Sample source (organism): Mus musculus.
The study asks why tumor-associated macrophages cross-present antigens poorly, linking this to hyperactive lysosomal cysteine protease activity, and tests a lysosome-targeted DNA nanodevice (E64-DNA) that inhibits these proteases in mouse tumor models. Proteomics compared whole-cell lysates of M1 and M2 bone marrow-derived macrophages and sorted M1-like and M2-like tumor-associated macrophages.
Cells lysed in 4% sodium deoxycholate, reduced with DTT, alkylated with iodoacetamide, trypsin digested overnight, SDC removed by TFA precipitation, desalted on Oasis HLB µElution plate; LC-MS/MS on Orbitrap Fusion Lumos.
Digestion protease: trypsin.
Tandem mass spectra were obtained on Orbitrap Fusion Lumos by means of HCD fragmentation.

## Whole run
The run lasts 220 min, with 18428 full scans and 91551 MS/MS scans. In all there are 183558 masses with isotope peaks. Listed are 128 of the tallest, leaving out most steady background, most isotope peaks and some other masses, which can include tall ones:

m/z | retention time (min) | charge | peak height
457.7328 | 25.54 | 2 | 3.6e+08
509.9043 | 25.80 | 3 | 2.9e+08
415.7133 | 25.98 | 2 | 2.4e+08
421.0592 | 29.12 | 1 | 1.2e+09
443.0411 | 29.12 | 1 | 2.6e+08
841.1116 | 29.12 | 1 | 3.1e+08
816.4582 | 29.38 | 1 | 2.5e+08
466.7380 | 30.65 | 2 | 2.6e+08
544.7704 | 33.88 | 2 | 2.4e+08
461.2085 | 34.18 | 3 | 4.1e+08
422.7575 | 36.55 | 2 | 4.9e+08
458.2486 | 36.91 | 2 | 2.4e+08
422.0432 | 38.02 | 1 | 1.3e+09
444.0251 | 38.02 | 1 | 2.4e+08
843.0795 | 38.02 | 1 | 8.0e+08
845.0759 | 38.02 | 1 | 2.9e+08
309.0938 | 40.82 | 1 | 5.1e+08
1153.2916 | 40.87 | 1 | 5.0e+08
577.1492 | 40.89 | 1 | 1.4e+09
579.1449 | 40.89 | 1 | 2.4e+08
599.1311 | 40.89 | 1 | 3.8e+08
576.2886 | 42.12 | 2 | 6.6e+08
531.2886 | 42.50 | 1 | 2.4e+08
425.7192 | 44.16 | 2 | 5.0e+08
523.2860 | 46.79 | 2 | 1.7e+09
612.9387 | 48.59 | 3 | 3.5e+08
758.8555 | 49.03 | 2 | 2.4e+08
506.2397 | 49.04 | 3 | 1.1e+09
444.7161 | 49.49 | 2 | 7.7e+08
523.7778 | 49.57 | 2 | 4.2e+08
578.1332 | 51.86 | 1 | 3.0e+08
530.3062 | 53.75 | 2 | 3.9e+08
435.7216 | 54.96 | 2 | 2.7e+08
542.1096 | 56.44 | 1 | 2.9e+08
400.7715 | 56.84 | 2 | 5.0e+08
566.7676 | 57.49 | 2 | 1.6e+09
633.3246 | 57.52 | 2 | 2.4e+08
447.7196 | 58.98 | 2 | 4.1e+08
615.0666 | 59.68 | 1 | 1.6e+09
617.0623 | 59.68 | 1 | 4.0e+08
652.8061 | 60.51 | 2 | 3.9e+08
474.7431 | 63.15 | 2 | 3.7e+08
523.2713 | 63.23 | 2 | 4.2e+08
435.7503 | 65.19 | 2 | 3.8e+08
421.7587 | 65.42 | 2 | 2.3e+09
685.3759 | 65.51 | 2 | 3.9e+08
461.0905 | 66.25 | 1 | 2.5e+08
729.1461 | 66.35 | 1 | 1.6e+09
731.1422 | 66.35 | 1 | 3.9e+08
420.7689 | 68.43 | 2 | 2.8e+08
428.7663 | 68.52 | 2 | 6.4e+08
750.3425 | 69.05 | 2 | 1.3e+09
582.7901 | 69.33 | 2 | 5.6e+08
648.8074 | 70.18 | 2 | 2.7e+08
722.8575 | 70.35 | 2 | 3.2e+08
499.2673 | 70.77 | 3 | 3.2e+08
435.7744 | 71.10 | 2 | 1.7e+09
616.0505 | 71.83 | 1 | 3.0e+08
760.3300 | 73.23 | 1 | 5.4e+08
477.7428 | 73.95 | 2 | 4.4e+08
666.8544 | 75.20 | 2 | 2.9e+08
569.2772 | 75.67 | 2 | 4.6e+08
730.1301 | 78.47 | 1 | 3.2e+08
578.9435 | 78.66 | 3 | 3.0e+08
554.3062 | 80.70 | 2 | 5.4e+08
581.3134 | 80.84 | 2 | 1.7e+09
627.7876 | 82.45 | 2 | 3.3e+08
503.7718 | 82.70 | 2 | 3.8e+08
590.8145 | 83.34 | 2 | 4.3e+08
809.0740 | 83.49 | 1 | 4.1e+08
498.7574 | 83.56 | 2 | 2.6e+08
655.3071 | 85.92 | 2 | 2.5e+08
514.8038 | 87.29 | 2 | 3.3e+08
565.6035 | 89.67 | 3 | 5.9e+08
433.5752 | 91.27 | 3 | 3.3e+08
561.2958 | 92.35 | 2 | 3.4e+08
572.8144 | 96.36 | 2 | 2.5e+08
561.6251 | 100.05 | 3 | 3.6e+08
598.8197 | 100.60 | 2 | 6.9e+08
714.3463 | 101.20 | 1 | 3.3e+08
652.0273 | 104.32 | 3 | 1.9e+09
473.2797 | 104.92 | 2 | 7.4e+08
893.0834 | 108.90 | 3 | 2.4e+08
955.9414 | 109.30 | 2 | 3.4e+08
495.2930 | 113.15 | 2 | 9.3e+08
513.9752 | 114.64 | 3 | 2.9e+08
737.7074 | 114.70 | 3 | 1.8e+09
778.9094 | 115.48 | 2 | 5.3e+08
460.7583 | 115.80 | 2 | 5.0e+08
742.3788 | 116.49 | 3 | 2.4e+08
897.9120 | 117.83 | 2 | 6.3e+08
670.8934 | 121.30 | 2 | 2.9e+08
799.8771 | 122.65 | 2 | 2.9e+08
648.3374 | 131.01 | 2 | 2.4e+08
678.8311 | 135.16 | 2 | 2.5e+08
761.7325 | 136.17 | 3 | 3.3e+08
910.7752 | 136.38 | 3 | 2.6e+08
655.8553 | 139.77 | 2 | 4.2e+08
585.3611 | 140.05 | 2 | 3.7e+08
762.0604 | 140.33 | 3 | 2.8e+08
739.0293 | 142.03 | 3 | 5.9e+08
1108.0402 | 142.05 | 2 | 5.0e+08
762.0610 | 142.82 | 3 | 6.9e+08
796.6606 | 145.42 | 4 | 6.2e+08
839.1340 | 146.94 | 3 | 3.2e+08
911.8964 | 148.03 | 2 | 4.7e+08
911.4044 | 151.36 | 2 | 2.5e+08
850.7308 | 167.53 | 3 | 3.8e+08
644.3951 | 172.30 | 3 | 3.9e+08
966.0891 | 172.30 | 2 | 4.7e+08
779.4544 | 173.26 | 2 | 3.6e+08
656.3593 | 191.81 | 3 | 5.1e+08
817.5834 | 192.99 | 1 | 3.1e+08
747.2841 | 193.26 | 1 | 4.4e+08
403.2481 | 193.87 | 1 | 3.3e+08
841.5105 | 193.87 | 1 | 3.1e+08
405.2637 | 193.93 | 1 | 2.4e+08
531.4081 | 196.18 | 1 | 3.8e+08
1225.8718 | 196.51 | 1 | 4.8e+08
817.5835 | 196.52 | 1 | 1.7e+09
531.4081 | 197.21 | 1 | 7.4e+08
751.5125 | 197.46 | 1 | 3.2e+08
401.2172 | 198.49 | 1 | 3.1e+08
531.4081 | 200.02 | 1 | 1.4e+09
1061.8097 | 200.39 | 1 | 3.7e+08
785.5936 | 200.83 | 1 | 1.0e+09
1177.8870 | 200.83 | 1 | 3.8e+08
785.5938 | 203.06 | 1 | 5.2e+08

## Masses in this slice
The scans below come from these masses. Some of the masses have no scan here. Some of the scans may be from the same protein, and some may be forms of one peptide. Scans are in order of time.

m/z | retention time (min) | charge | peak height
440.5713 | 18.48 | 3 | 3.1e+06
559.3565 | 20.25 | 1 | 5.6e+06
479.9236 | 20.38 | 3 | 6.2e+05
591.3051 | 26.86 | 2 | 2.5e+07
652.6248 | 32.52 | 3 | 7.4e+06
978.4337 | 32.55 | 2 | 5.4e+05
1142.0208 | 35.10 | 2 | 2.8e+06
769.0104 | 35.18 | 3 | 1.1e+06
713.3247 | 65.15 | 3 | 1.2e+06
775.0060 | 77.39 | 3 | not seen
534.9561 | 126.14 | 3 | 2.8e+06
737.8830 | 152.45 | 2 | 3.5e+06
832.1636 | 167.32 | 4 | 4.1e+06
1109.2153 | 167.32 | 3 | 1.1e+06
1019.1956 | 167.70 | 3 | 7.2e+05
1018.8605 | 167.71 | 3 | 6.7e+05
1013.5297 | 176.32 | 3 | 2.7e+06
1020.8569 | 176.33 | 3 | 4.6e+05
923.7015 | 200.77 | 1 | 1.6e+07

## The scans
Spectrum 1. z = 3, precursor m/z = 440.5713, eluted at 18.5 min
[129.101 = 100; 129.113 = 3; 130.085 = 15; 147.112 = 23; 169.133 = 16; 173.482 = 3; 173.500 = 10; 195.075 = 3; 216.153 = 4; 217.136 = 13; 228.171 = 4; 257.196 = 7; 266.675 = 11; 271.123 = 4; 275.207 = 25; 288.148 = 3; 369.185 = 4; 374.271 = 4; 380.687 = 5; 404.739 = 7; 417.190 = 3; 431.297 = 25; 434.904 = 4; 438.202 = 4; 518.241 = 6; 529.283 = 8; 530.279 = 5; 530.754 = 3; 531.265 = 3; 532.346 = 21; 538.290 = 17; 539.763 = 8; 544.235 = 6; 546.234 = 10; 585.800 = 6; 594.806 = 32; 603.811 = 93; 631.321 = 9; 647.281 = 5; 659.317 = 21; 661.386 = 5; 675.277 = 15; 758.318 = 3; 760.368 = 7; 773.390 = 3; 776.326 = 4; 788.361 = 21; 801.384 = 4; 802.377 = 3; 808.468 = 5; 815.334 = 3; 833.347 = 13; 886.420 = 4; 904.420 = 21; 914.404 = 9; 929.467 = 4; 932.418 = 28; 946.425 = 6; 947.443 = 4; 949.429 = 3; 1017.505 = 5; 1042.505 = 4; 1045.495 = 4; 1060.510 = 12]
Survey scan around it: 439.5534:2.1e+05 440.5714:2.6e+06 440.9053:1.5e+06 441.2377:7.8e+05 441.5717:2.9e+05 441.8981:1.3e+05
ID: IMREEETGVKK, probability 0.99
Protein: Interferon-activable protein 204 (Ifi204, P0DOV2)
Marked peaks: 129.101 -> y1-H2O, 129.113 -> imm R, 130.085 -> y1-NH3, 147.112 -> y1, 216.153 -> y4++, 217.136 -> a2, 228.171 -> int(VK), 257.196 -> y2-H2O, 266.675 -> y5++, 275.207 -> y2, 288.148 -> int(MR), 374.271 -> y3, 417.190 -> int(MRE), 431.297 -> y4, 529.283 -> y9-H2O++, 530.279 -> b4, 532.346 -> y5, 538.290 -> y9++, 544.235 -> int(REEE), 546.234 -> int(MREE), 594.806 -> y10-H2O++, 603.811 -> y10++, 631.321 -> a5, 659.317 -> b5, 661.386 -> y6, 760.368 -> a6, 788.361 -> b6, 946.425 -> b8, 1017.505 -> a9, 1045.495 -> b9

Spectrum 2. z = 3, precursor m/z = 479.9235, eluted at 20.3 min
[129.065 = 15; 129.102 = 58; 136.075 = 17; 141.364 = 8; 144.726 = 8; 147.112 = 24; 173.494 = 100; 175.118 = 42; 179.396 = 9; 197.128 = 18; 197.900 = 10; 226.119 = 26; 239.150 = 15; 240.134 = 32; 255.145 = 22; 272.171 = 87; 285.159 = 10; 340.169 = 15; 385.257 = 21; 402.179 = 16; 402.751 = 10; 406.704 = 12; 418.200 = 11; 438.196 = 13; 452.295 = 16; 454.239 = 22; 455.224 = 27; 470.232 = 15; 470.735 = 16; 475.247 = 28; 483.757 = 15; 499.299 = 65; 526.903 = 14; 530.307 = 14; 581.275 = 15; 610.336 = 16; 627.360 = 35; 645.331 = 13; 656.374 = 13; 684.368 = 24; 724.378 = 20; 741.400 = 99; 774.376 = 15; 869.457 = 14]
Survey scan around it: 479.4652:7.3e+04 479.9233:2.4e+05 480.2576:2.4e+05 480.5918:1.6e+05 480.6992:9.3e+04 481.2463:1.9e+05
ID: QKSQPQNQNIPR, probability 0.99
Protein: Interferon-activable protein 204 (Ifi204, P0DOV2) (or a close relative)
Marked peaks: 175.118 -> y1, 226.119 -> int(QP), 239.150 -> b2-H2O, 240.134 -> b2-NH3, 255.145 -> y2-NH3, 272.171 -> y2, 285.159 -> b5++, 385.257 -> y3, 454.239 -> b4-H2O, 455.224 -> b4-NH3, 470.232 -> b8++, 470.735 -> b8++ 13C, 475.247 -> y8-NH3++, 483.757 -> y8++, 499.299 -> y4, 610.336 -> y5-NH3, 627.360 -> y5, 724.378 -> y6-NH3, 741.400 -> y6, 869.457 -> y7

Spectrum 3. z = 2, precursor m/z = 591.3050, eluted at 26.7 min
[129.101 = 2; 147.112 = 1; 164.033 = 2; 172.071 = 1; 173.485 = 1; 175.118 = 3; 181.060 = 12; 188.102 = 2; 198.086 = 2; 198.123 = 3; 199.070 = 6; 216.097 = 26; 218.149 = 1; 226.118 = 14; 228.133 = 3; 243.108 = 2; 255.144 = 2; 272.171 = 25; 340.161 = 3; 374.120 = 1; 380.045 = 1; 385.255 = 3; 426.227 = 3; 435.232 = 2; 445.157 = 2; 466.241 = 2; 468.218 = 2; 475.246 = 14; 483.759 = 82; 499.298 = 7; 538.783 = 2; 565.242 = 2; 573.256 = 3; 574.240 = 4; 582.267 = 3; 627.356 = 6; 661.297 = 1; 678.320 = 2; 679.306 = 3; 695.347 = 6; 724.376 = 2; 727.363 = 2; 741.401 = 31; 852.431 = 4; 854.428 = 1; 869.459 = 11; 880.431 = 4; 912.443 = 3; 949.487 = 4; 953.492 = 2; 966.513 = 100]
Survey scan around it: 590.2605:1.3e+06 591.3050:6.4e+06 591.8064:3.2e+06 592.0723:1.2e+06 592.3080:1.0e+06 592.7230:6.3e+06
Relative to scan 2, the neutral mass is about 256.15 Da lighter. Shared peaks include scan 2's y1, y2, y3, y4, y5, y6, y7 and y8++.
ID: SQPQNQNIPR, probability 0.99
Protein: Interferon-activable protein 204 (Ifi204, P0DOV2) (or a close relative)
Marked peaks: 175.118 -> y1, 188.102 -> a2, 198.086 -> b2-H2O, 198.123 -> int(QP-CO), 199.070 -> b2-NH3, 216.097 -> b2, 226.118 -> int(QP), 228.133 -> int(NI), 243.108 -> int(QN), 255.144 -> y2-NH3, 272.171 -> y2, 340.161 -> int(PQN), 385.255 -> y3, 435.232 -> y7++, 468.218 -> int(QPQN), 475.246 -> y8-NH3++, 483.759 -> y8++, 499.298 -> y4, 627.356 -> y5, 695.347 -> int(PQNQNI), 724.376 -> y6-NH3, 741.401 -> y6, 852.431 -> y7-NH3, 869.459 -> y7, 949.487 -> y8-NH3, 966.513 -> y8

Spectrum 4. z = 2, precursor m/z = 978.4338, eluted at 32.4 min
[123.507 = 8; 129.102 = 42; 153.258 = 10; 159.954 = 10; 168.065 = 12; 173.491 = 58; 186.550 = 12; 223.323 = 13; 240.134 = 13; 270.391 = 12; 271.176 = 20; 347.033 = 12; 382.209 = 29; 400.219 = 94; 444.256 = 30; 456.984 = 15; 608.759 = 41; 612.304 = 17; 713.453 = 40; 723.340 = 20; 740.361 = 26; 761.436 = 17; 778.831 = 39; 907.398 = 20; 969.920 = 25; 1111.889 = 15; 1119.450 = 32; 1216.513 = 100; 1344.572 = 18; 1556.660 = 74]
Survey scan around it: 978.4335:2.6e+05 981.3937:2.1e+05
ID: AAKEPDQPPC(+57.02)C(+57.02)EEPTAR, probability 0.90
Protein: Interferon-activable protein 204 (Ifi204, P0DOV2) (or a close relative)
Marked peaks: 271.176 -> b3, 382.209 -> b4-H2O, 400.219 -> b4, 444.256 -> y4, 608.759 -> y10++, 612.304 -> b6, 723.340 -> b7-NH3, 740.361 -> b7, 778.831 -> y13++, 907.398 -> y15++, 969.920 -> parent-NH3++, 1119.450 -> y9, 1216.513 -> y10, 1344.572 -> y11, 1556.660 -> y13

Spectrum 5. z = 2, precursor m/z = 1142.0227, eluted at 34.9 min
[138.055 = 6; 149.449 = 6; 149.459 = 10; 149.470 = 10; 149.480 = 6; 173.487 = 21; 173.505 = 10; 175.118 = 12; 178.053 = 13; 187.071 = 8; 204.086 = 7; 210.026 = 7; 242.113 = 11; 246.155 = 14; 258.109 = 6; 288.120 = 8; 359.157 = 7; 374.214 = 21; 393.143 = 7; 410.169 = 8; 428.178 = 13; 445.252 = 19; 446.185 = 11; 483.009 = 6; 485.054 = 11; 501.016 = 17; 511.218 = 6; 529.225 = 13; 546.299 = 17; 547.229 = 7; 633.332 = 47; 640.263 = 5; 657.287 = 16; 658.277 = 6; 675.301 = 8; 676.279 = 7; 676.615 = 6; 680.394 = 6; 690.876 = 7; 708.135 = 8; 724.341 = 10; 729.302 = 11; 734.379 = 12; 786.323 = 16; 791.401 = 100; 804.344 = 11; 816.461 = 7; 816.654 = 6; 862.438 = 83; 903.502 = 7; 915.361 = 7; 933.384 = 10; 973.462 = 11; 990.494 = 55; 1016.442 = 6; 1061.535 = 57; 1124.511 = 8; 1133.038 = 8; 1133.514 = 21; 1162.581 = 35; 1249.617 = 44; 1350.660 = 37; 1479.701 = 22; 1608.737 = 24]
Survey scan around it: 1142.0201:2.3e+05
ID: GETSATQEETSTAQAGTSTAQAR, probability 0.99
Protein: Interferon-activable protein 204 (Ifi204, P0DOV2)
Marked peaks: 175.118 -> y1, 187.071 -> b2, 246.155 -> y2, 258.109 -> int(QE), 288.120 -> b3, 359.157 -> int(TQE), 374.214 -> y3, 428.178 -> b5-H2O, 445.252 -> y4, 446.185 -> b5, 529.225 -> b6-H2O, 546.299 -> y5, 547.229 -> b6, 633.332 -> y6, 657.287 -> b7-H2O, 675.301 -> b7, 734.379 -> y7, 786.323 -> b8-H2O, 791.401 -> y8, 804.344 -> b8, 862.438 -> y9, 915.361 -> b9-H2O, 933.384 -> b9, 973.462 -> y10-NH3, 990.494 -> y10, 1061.535 -> y11, 1133.514 -> parent-NH3++, 1162.581 -> y12, 1249.617 -> y13, 1350.660 -> y14, 1479.701 -> y15, 1608.737 -> y16

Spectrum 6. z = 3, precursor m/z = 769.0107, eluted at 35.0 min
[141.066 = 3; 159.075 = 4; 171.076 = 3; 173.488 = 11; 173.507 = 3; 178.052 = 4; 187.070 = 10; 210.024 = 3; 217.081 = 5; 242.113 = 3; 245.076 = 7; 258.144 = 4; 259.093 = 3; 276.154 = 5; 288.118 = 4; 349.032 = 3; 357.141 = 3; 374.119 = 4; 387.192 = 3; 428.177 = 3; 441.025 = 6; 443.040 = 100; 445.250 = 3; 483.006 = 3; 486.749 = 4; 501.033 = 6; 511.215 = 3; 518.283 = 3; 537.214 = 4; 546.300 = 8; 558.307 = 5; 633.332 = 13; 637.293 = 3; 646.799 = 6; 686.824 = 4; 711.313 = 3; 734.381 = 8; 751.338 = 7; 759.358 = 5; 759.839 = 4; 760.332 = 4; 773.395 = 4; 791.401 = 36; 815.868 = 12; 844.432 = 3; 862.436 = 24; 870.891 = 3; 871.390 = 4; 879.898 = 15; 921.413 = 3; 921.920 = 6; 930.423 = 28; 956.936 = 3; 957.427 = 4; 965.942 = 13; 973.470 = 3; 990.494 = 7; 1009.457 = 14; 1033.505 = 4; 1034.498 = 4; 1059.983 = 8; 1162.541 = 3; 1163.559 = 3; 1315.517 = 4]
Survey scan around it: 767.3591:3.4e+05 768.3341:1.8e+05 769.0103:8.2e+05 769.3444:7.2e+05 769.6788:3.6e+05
Compared with scan 5, this peptide measures about 21.98 Da heavier. The peaks in common include scan 5's b3, y4, y5, y6, y7, y8, y9 and y10.
ID: GETSATQEETSTAQAGTSTAQAR, carrying a sodium ion in place of a proton (+21.982 Da) at an undetermined site, probability 0.90
Protein: Interferon-activable protein 204 (Ifi204, P0DOV2)
Marked peaks: 159.075 -> a2, 187.070 -> b2, 288.118 -> b3, 357.141 -> b4-H2O, 428.177 -> b5-H2O, 445.250 -> y4, 486.749 -> y10-H2O++, 546.300 -> y5, 633.332 -> y6, 734.381 -> y7, 751.338 -> y15++, 773.395 -> y8-H2O, 791.401 -> y8, 815.868 -> y16++, 844.432 -> y9-H2O, 862.436 -> y9, 870.891 -> y17-H2O++, 871.390 -> y17-NH3++, 879.898 -> y17++, 921.413 -> y18-H2O++, 921.920 -> y18-NH3++, 930.423 -> y18++, 956.936 -> y19-H2O++, 957.427 -> y19-NH3++, 965.942 -> y19++, 973.470 -> y10-NH3, 990.494 -> y10, 1009.457 -> y20++, 1059.983 -> y21++, 1315.517 -> b13

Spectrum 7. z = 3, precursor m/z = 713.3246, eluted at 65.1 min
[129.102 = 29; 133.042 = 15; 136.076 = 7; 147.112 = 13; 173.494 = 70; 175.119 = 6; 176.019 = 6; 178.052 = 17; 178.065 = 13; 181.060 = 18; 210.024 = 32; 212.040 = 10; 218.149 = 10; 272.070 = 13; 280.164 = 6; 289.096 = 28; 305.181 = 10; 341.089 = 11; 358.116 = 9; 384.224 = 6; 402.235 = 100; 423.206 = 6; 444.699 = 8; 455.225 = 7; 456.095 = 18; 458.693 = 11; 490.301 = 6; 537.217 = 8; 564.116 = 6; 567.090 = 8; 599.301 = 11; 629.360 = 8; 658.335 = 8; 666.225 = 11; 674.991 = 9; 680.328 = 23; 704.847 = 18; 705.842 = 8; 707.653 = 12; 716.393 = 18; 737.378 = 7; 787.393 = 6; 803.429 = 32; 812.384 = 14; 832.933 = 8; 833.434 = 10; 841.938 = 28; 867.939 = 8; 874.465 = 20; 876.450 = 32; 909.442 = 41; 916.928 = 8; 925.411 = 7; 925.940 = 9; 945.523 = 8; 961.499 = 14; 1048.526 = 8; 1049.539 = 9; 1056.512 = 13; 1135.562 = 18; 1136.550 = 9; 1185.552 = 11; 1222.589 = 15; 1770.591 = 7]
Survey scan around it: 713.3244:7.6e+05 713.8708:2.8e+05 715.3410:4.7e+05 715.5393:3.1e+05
ID: C(+57.02)QS(+79.97)PILHSSSSASSNIPSAK, probability 0.99
Protein: Interferon-activable protein 204 (Ifi204, P0DOV2)
Marked peaks: 129.102 -> y1-H2O, 133.042 -> a1, 147.112 -> y1, 218.149 -> y2, 272.070 -> b2-NH3, 289.096 -> b2, 305.181 -> y3, 358.116 -> b3-H3PO4, 384.224 -> y4-H2O, 402.235 -> y4, 456.095 -> b3, 458.693 -> b7++, 537.217 -> b9-NH3++, 629.360 -> y6, 666.225 -> b5, 680.328 -> y14++, 707.653 -> parent-NH3+++, 716.393 -> y7, 803.429 -> y8, 832.933 -> y17-H2O++, 833.434 -> y17-NH3++, 841.938 -> y17++, 874.465 -> y9, 876.450 -> y18-H3PO4++, 916.928 -> y18-NH3++, 961.499 -> y10, 1048.526 -> y11, 1135.562 -> y12, 1222.589 -> y13

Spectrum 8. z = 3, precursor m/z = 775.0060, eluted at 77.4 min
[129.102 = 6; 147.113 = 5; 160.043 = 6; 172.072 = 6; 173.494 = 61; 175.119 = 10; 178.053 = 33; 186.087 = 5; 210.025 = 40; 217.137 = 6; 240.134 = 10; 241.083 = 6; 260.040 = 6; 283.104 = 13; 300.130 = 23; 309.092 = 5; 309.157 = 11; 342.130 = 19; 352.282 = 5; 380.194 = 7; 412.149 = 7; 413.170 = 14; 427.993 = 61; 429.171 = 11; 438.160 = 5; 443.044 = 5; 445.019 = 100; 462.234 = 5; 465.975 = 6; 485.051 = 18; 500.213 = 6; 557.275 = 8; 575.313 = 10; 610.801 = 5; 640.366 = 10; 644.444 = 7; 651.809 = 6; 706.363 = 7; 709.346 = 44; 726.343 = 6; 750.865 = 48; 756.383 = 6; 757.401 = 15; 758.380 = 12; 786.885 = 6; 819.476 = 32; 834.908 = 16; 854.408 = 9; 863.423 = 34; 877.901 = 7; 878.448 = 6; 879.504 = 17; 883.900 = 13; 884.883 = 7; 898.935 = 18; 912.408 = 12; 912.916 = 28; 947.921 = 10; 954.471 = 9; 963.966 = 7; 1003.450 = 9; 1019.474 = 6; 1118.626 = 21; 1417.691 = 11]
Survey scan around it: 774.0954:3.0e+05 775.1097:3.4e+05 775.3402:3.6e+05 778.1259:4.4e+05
ID: NGQEAGPAT(+79.97)PTSTTSHMLASER, probability 0.95
Protein: Interferon-activable protein 204 (Ifi204, P0DOV2) (or a close relative)
Marked peaks: 172.072 -> b2, 175.119 -> y1, 283.104 -> b3-NH3, 300.130 -> b3, 412.149 -> b4-NH3, 429.171 -> b4, 462.234 -> y4, 500.213 -> b5, 575.313 -> y5, 651.809 -> y12-H2O++, 706.363 -> y6, 709.346 -> y13++, 750.865 -> y14-H3PO4++, 834.908 -> y16-H3PO4++, 863.423 -> y17-H3PO4++, 883.900 -> y16++, 898.935 -> y18-H3PO4++, 912.408 -> y17++, 947.921 -> y18++, 1003.450 -> y19-H2O++, 1417.691 -> y13

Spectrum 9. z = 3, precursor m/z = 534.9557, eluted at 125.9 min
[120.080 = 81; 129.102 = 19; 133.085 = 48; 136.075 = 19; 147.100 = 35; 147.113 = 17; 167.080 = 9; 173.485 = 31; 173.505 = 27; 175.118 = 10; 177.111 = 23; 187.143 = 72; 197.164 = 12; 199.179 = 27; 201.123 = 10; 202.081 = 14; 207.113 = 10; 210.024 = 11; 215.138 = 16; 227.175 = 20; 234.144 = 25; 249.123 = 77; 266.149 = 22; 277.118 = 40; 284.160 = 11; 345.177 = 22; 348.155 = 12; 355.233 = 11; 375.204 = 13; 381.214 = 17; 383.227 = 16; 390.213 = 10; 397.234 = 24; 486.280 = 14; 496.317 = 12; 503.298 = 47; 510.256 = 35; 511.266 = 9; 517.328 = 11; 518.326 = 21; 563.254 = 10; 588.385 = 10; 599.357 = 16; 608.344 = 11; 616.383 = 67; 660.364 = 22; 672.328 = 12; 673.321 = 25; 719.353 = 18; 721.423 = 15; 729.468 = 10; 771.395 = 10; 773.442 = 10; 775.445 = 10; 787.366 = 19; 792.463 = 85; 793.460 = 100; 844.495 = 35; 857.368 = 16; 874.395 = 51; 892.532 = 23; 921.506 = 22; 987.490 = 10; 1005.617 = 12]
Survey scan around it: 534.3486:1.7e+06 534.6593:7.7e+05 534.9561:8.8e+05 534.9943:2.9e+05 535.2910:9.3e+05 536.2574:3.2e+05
ID: KNFIIISNYFESK, probability 0.99
Protein: Interferon-activable protein 204 (Ifi204, P0DOV2) (or a close relative)
Marked peaks: 120.080 -> imm F, 129.102 -> y1-H2O, 136.075 -> imm Y, 147.113 -> y1, 234.144 -> y2, 345.177 -> y3-H2O, 375.204 -> int(NFI), 390.213 -> b3, 503.298 -> b4, 510.256 -> y4, 588.385 -> a5, 599.357 -> b5-NH3, 616.383 -> b5, 673.321 -> y5, 729.468 -> b6, 787.366 -> y6, 857.368 -> y7-NH3, 874.395 -> y7, 987.490 -> y8

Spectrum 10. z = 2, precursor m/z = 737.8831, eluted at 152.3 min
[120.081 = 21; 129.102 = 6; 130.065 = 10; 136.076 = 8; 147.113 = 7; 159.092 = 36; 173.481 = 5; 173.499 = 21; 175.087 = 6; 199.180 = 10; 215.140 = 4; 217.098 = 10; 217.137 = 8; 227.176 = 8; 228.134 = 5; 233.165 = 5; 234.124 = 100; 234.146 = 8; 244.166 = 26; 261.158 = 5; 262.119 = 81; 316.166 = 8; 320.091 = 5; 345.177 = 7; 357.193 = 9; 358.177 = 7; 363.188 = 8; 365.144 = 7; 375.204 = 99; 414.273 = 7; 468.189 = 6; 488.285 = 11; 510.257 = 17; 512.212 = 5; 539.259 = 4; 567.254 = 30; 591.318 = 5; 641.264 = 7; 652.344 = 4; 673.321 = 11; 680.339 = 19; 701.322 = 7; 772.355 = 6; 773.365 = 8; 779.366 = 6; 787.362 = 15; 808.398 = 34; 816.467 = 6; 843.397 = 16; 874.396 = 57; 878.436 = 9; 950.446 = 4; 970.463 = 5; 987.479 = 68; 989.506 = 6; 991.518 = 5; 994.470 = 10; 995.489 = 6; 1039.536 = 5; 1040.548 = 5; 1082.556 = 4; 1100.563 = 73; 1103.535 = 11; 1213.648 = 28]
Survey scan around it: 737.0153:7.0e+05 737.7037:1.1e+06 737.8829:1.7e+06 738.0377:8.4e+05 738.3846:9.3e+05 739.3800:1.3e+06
Relative to scan 9, the neutral mass is about 128.09 Da lighter. Recurring here: scan 9's y1, y2, y4, y5, y6, y7 and y8. Moved by the same mass: that scan's b3 to 262.119 (b2 here), b4 to 375.204 (b3 here), b5 to 488.285 (b4 here).
ID: NFIIISNYFESK, probability 0.99
Protein: Interferon-activable protein 204 (Ifi204, P0DOV2) (or a close relative)
Marked peaks: 120.081 -> imm F, 129.102 -> y1-H2O, 136.076 -> imm Y, 147.113 -> y1, 199.180 -> int(II-CO), 227.176 -> int(II), 233.165 -> int(FI-CO), 234.124 -> a2, 234.146 -> y2, 261.158 -> int(FI), 262.119 -> b2, 345.177 -> y3-H2O, 357.193 -> b3-H2O, 358.177 -> b3-NH3, 363.188 -> y3, 365.144 -> int(SNY), 375.204 -> b3, 488.285 -> b4, 510.257 -> y4, 512.212 -> int(SNYF), 673.321 -> y5, 787.362 -> y6, 874.396 -> y7, 987.479 -> y8, 1082.556 -> y9-H2O, 1100.563 -> y9, 1213.648 -> y10

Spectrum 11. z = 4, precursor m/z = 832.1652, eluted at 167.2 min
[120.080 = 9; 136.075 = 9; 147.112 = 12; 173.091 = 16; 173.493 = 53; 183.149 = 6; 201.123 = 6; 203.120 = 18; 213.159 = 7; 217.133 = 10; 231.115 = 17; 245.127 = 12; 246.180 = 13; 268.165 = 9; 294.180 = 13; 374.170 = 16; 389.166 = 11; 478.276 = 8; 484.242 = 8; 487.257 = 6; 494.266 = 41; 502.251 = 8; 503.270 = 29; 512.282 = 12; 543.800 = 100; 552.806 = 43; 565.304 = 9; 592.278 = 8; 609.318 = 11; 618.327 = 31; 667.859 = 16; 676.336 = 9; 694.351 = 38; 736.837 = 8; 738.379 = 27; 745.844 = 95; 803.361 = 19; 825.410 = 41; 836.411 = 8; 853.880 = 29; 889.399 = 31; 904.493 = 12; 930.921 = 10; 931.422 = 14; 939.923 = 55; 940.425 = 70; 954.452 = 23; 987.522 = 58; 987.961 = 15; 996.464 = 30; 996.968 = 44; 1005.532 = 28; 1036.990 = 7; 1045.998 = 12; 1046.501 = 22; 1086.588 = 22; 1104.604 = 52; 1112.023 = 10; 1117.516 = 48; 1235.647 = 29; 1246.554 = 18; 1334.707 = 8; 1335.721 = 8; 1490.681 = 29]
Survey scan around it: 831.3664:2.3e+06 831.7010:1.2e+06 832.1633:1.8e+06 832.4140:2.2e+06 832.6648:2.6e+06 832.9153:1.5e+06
ID: GAVLHSEPLTVMVLTATDPFEYESPEHEVK, probability 0.99
Protein: Interferon-activable protein 204 (Ifi204, P0DOV2) (or a close relative)
Marked peaks: 120.080 -> imm F, 136.075 -> imm Y, 147.112 -> y1, 173.091 -> int(TA), 201.123 -> int(TV), 203.120 -> int(VM-CO), 213.159 -> int(VL), 217.133 -> int(PF-CO), 231.115 -> int(VM), 245.127 -> int(PF), 246.180 -> y2, 374.170 -> int(PFE), 389.166 -> int(TATD), 478.276 -> b5, 494.266 -> y4-H2O, 503.270 -> b10++, 512.282 -> y4, 543.800 -> b11-H2O++, 552.806 -> b11++, 565.304 -> b6, 609.318 -> b12-H2O++, 618.327 -> b12++, 667.859 -> b13++, 676.336 -> b7-H2O, 694.351 -> b7, 736.837 -> y12-H2O++, 738.379 -> y6, 745.844 -> y12++, 803.361 -> y13++, 825.410 -> y7, 853.880 -> y14++, 889.399 -> y15++, 904.493 -> b9, 930.921 -> y16-H2O++, 931.422 -> y16-H2O++ 13C, 939.923 -> y16++, 940.425 -> y16++ 13C, 954.452 -> y8, 987.522 -> b10-H2O, 987.961 -> y17-NH3++, 996.464 -> y17++, 996.968 -> y17++ 13C, 1005.532 -> b10, 1036.990 -> y18-H2O++, 1045.998 -> y18++, 1046.501 -> y18++ 13C, 1086.588 -> b11-H2O, 1104.604 -> b11, 1117.516 -> y9, 1235.647 -> b12, 1246.554 -> y10, 1334.707 -> b13, 1335.721 -> b13 13C, 1490.681 -> y12

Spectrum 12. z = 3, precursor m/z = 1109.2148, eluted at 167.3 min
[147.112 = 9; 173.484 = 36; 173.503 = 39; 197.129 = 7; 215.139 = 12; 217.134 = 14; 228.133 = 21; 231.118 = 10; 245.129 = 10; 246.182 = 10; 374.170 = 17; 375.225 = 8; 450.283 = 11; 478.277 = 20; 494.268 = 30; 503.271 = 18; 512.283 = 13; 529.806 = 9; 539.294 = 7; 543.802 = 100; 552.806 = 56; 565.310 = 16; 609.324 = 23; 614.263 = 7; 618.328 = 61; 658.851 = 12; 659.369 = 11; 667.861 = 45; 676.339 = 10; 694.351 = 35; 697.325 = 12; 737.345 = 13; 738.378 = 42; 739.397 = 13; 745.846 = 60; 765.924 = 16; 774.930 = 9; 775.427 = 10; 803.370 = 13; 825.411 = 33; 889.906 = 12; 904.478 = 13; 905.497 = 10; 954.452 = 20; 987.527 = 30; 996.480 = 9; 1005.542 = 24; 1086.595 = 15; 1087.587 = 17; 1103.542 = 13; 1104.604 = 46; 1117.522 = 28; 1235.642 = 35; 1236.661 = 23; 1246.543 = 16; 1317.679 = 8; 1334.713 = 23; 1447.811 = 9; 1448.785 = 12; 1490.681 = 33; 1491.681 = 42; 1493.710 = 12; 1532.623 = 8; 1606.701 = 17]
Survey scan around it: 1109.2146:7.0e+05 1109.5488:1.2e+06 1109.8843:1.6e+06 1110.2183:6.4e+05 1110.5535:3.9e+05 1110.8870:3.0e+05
The same neutral mass as scan 11, at another charge and at about the same time. The peaks in common include scan 11's y7, y8, y9, y10, y12, y12++, y13++ and y17++.
ID: GAVLHSEPLTVMVLTATDPFEYESPEHEVK, probability 0.99
Protein: Interferon-activable protein 204 (Ifi204, P0DOV2) (or a close relative)
Marked peaks: 147.112 -> y1, 197.129 -> int(LT-H2O), 215.139 -> int(LT), 217.134 -> int(PF-CO), 228.133 -> b3, 231.118 -> int(VM), 245.129 -> int(PF), 246.182 -> y2, 374.170 -> int(PFE), 375.225 -> y3, 450.283 -> a5, 478.277 -> b5, 494.268 -> y4-H2O, 503.271 -> b10++, 512.283 -> y4, 543.802 -> b11-H2O++, 552.806 -> b11++, 565.310 -> b6, 609.324 -> b12-H2O++, 618.328 -> b12++, 658.851 -> b13-H2O++, 667.861 -> b13++, 676.339 -> b7-H2O, 694.351 -> b7, 697.325 -> y11++, 738.378 -> y6, 745.846 -> y12++, 765.924 -> b15-H2O++, 774.930 -> b15++, 775.427 -> b15++ 13C, 803.370 -> y13++, 825.411 -> y7, 904.478 -> b9, 954.452 -> y8, 987.527 -> b10-H2O, 996.480 -> y17++, 1005.542 -> b10, 1086.595 -> b11-H2O, 1103.542 -> parent-NH3+++, 1104.604 -> b11, 1117.522 -> y9, 1235.642 -> b12, 1246.543 -> y10, 1334.713 -> b13, 1447.811 -> b14, 1490.681 -> y12, 1491.681 -> y12 13C

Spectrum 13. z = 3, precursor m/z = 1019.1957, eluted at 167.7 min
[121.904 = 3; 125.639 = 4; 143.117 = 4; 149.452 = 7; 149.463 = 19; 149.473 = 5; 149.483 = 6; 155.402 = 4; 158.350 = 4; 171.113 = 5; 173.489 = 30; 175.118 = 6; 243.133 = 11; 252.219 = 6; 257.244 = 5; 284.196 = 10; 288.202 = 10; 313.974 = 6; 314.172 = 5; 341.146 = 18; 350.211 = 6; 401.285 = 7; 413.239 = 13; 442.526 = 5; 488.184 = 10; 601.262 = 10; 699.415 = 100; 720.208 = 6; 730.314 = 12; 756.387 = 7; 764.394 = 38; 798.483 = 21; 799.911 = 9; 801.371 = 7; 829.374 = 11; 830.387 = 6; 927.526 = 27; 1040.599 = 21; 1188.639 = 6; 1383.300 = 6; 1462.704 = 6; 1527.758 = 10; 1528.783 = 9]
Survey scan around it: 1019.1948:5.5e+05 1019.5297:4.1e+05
ID: GILEINETSSVLEAAPDQM(+15.99)IEVPNSIIR via the M+1 peak, probability 0.90
Protein: Interferon-activable protein 204 (Ifi204, P0DOV2)
Marked peaks: 143.117 -> a2, 171.113 -> b2, 175.118 -> y1, 243.133 -> int(LE), 284.196 -> b3, 288.202 -> y2, 314.172 -> int(LEA), 341.146 -> int(PDQ), 350.211 -> y6++, 401.285 -> y3, 413.239 -> b4, 601.262 -> int(PDQM(+15.99)I), 699.415 -> y6, 764.394 -> y13++, 798.483 -> y7, 799.911 -> y14++, 927.526 -> y8, 1040.599 -> y9

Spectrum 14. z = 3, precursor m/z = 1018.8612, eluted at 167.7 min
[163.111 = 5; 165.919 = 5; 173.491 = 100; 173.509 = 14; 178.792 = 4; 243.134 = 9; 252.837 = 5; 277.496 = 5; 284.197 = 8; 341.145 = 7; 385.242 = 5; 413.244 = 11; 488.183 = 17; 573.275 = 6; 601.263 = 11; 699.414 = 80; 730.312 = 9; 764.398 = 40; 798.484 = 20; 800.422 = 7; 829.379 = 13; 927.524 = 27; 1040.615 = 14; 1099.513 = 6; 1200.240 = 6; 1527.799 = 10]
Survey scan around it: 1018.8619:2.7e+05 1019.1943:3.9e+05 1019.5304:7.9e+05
ID: GILEINETSSVLEAAPDQM(+15.99)IEVPNSIIR, probability 0.90
Protein: Interferon-activable protein 204 (Ifi204, P0DOV2)
Marked peaks: 243.134 -> int(LE), 284.197 -> b3, 341.145 -> int(PDQ), 413.244 -> b4, 488.183 -> int(PDQM(+15.99)), 601.263 -> int(PDQM(+15.99)I), 699.414 -> y6, 730.312 -> int(PDQM(+15.99)IE), 764.398 -> y13++, 798.484 -> y7, 927.524 -> y8, 1040.615 -> y9, 1527.799 -> b15

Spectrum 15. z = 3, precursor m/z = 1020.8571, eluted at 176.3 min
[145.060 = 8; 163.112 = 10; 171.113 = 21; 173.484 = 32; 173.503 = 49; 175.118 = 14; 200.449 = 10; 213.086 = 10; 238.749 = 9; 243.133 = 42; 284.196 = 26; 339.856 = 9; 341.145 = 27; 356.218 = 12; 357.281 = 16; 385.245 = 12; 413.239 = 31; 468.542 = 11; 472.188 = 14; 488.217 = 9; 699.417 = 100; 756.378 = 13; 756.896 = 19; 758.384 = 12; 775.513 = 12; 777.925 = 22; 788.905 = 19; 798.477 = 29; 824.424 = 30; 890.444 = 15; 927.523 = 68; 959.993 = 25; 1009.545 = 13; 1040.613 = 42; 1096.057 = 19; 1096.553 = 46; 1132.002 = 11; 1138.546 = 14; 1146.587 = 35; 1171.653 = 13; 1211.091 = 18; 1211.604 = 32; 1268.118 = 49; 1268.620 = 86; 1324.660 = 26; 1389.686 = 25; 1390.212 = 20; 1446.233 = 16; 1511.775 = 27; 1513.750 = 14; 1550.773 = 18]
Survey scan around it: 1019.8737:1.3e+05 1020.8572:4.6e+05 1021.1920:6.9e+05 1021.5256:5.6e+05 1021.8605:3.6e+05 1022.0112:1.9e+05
Relative to scan 14, this peptide measures about 5.99 Da heavier. Shared peaks include scan 14's b3, b4, y6, y7, y8 and y9.
ID: GILEINETSSVLEAAPDQMIEVPNSIIR with a sodium ion in place of a proton (+21.982 Da) (unlocalised), probability 0.90
Protein: Interferon-activable protein 204 (Ifi204, P0DOV2)
Marked peaks: 171.113 -> b2, 175.118 -> y1, 213.086 -> int(PD), 243.133 -> int(LE), 284.196 -> b3, 341.145 -> int(PDQ), 356.218 -> int(ILE), 385.245 -> a4, 413.239 -> b4, 472.188 -> int(PDQM), 488.217 -> int(DQMI), 699.417 -> y6, 798.477 -> y7, 927.523 -> y8, 1040.613 -> y9, 1096.057 -> y20++, 1096.553 -> y20++ 13C, 1146.587 -> y21++, 1171.653 -> y10, 1211.091 -> y22++, 1268.118 -> y23++, 1268.620 -> y23++ 13C, 1324.660 -> y24++, 1389.686 -> b13-H2O, 1511.775 -> y13

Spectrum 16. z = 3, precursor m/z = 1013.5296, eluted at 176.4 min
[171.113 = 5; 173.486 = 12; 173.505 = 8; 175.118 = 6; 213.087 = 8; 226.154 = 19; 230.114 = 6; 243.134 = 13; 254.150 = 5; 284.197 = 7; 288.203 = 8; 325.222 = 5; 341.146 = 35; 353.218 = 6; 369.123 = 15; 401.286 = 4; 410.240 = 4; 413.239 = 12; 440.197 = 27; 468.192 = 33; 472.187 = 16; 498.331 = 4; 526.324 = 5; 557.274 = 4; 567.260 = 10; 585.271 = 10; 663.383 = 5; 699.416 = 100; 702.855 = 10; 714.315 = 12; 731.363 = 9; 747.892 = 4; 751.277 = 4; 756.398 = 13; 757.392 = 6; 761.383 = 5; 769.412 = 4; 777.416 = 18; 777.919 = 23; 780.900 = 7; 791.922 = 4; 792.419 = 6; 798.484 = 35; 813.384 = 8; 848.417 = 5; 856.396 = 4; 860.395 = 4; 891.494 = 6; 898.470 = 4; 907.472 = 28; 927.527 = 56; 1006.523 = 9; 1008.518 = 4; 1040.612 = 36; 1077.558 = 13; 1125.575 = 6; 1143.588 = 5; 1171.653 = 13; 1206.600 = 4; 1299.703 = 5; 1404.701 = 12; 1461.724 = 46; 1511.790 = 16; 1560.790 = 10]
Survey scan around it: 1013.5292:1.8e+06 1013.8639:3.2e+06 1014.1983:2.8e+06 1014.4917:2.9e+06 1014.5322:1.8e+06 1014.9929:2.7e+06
Compared with scan 14, this peptide measures about 15.99 Da lighter. Shared peaks include that scan's b3, b4, y6, y7, y8 and y9. Moved by the same mass, divided by the ion's charge: that scan's y13++ to 756.398.
ID: GILEINETSSVLEAAPDQMIEVPNSIIR, probability 0.99
Protein: Interferon-activable protein 204 (Ifi204, P0DOV2)
Marked peaks: 171.113 -> b2, 175.118 -> y1, 213.087 -> int(PD), 243.134 -> int(LE), 284.197 -> b3, 288.203 -> y2, 341.146 -> int(PDQ), 401.286 -> y3, 413.239 -> b4, 472.187 -> int(PDQM), 498.331 -> a5, 526.324 -> b5, 585.271 -> int(PDQMI), 699.416 -> y6, 714.315 -> int(PDQMIE), 747.892 -> y13-NH3++, 756.398 -> y13++, 769.412 -> b7, 791.922 -> y14++, 792.419 -> y14++ 13C, 798.484 -> y7, 927.527 -> y8, 1040.612 -> y9, 1125.575 -> b11-H2O, 1143.588 -> b11, 1171.653 -> y10, 1299.703 -> y11, 1511.790 -> y13

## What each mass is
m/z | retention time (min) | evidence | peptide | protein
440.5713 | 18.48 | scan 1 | IMREEETGVKK | Ifi204
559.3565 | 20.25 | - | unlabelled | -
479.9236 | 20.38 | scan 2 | QKSQPQNQNIPR | Ifi204 (or a close relative)
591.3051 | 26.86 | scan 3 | SQPQNQNIPR | Ifi204 (or a close relative)
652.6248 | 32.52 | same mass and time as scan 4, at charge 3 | AAKEPDQPPC(+57.02)C(+57.02)EEPTAR | Ifi204 (or a close relative)
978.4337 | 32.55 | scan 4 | AAKEPDQPPC(+57.02)C(+57.02)EEPTAR | Ifi204 (or a close relative)
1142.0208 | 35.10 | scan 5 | GETSATQEETSTAQAGTSTAQAR | Ifi204
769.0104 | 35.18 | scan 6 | GETSATQEETSTAQAGTSTAQAR with a sodium ion in place of a proton (+21.982 Da) (unlocalised) | Ifi204
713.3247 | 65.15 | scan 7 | C(+57.02)QS(+79.97)PILHSSSSASSNIPSAK | Ifi204
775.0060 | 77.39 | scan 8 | NGQEAGPAT(+79.97)PTSTTSHMLASER | Ifi204 (or a close relative)
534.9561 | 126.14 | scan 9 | KNFIIISNYFESK | Ifi204 (or a close relative)
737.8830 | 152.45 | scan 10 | NFIIISNYFESK | Ifi204 (or a close relative)
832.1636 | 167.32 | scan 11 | GAVLHSEPLTVMVLTATDPFEYESPEHEVK | Ifi204 (or a close relative)
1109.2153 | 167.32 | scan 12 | GAVLHSEPLTVMVLTATDPFEYESPEHEVK | Ifi204 (or a close relative)
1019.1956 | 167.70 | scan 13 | GILEINETSSVLEAAPDQM(+15.99)IEVPNSIIR via the M+1 peak | Ifi204
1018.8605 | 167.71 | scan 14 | GILEINETSSVLEAAPDQM(+15.99)IEVPNSIIR | Ifi204
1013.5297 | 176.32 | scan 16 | GILEINETSSVLEAAPDQMIEVPNSIIR | Ifi204
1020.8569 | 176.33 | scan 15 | GILEINETSSVLEAAPDQMIEVPNSIIR and a sodium ion in place of a proton (+21.982 Da), position not fixed by the fragments | Ifi204
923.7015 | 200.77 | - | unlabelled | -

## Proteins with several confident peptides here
- Scans 1, 2, 3, 4, 5, 6, 7, 8, 9, 10, 11, 12, 13, 14, 15 and 16: 11 peptides of Interferon-activable protein 204 (Ifi204, P0DOV2). These scans cover residues 98-142, 158-168, 171-207, 209-250 and 280-320 of its 619 residues. 7 of the peptides could also come from a close relative.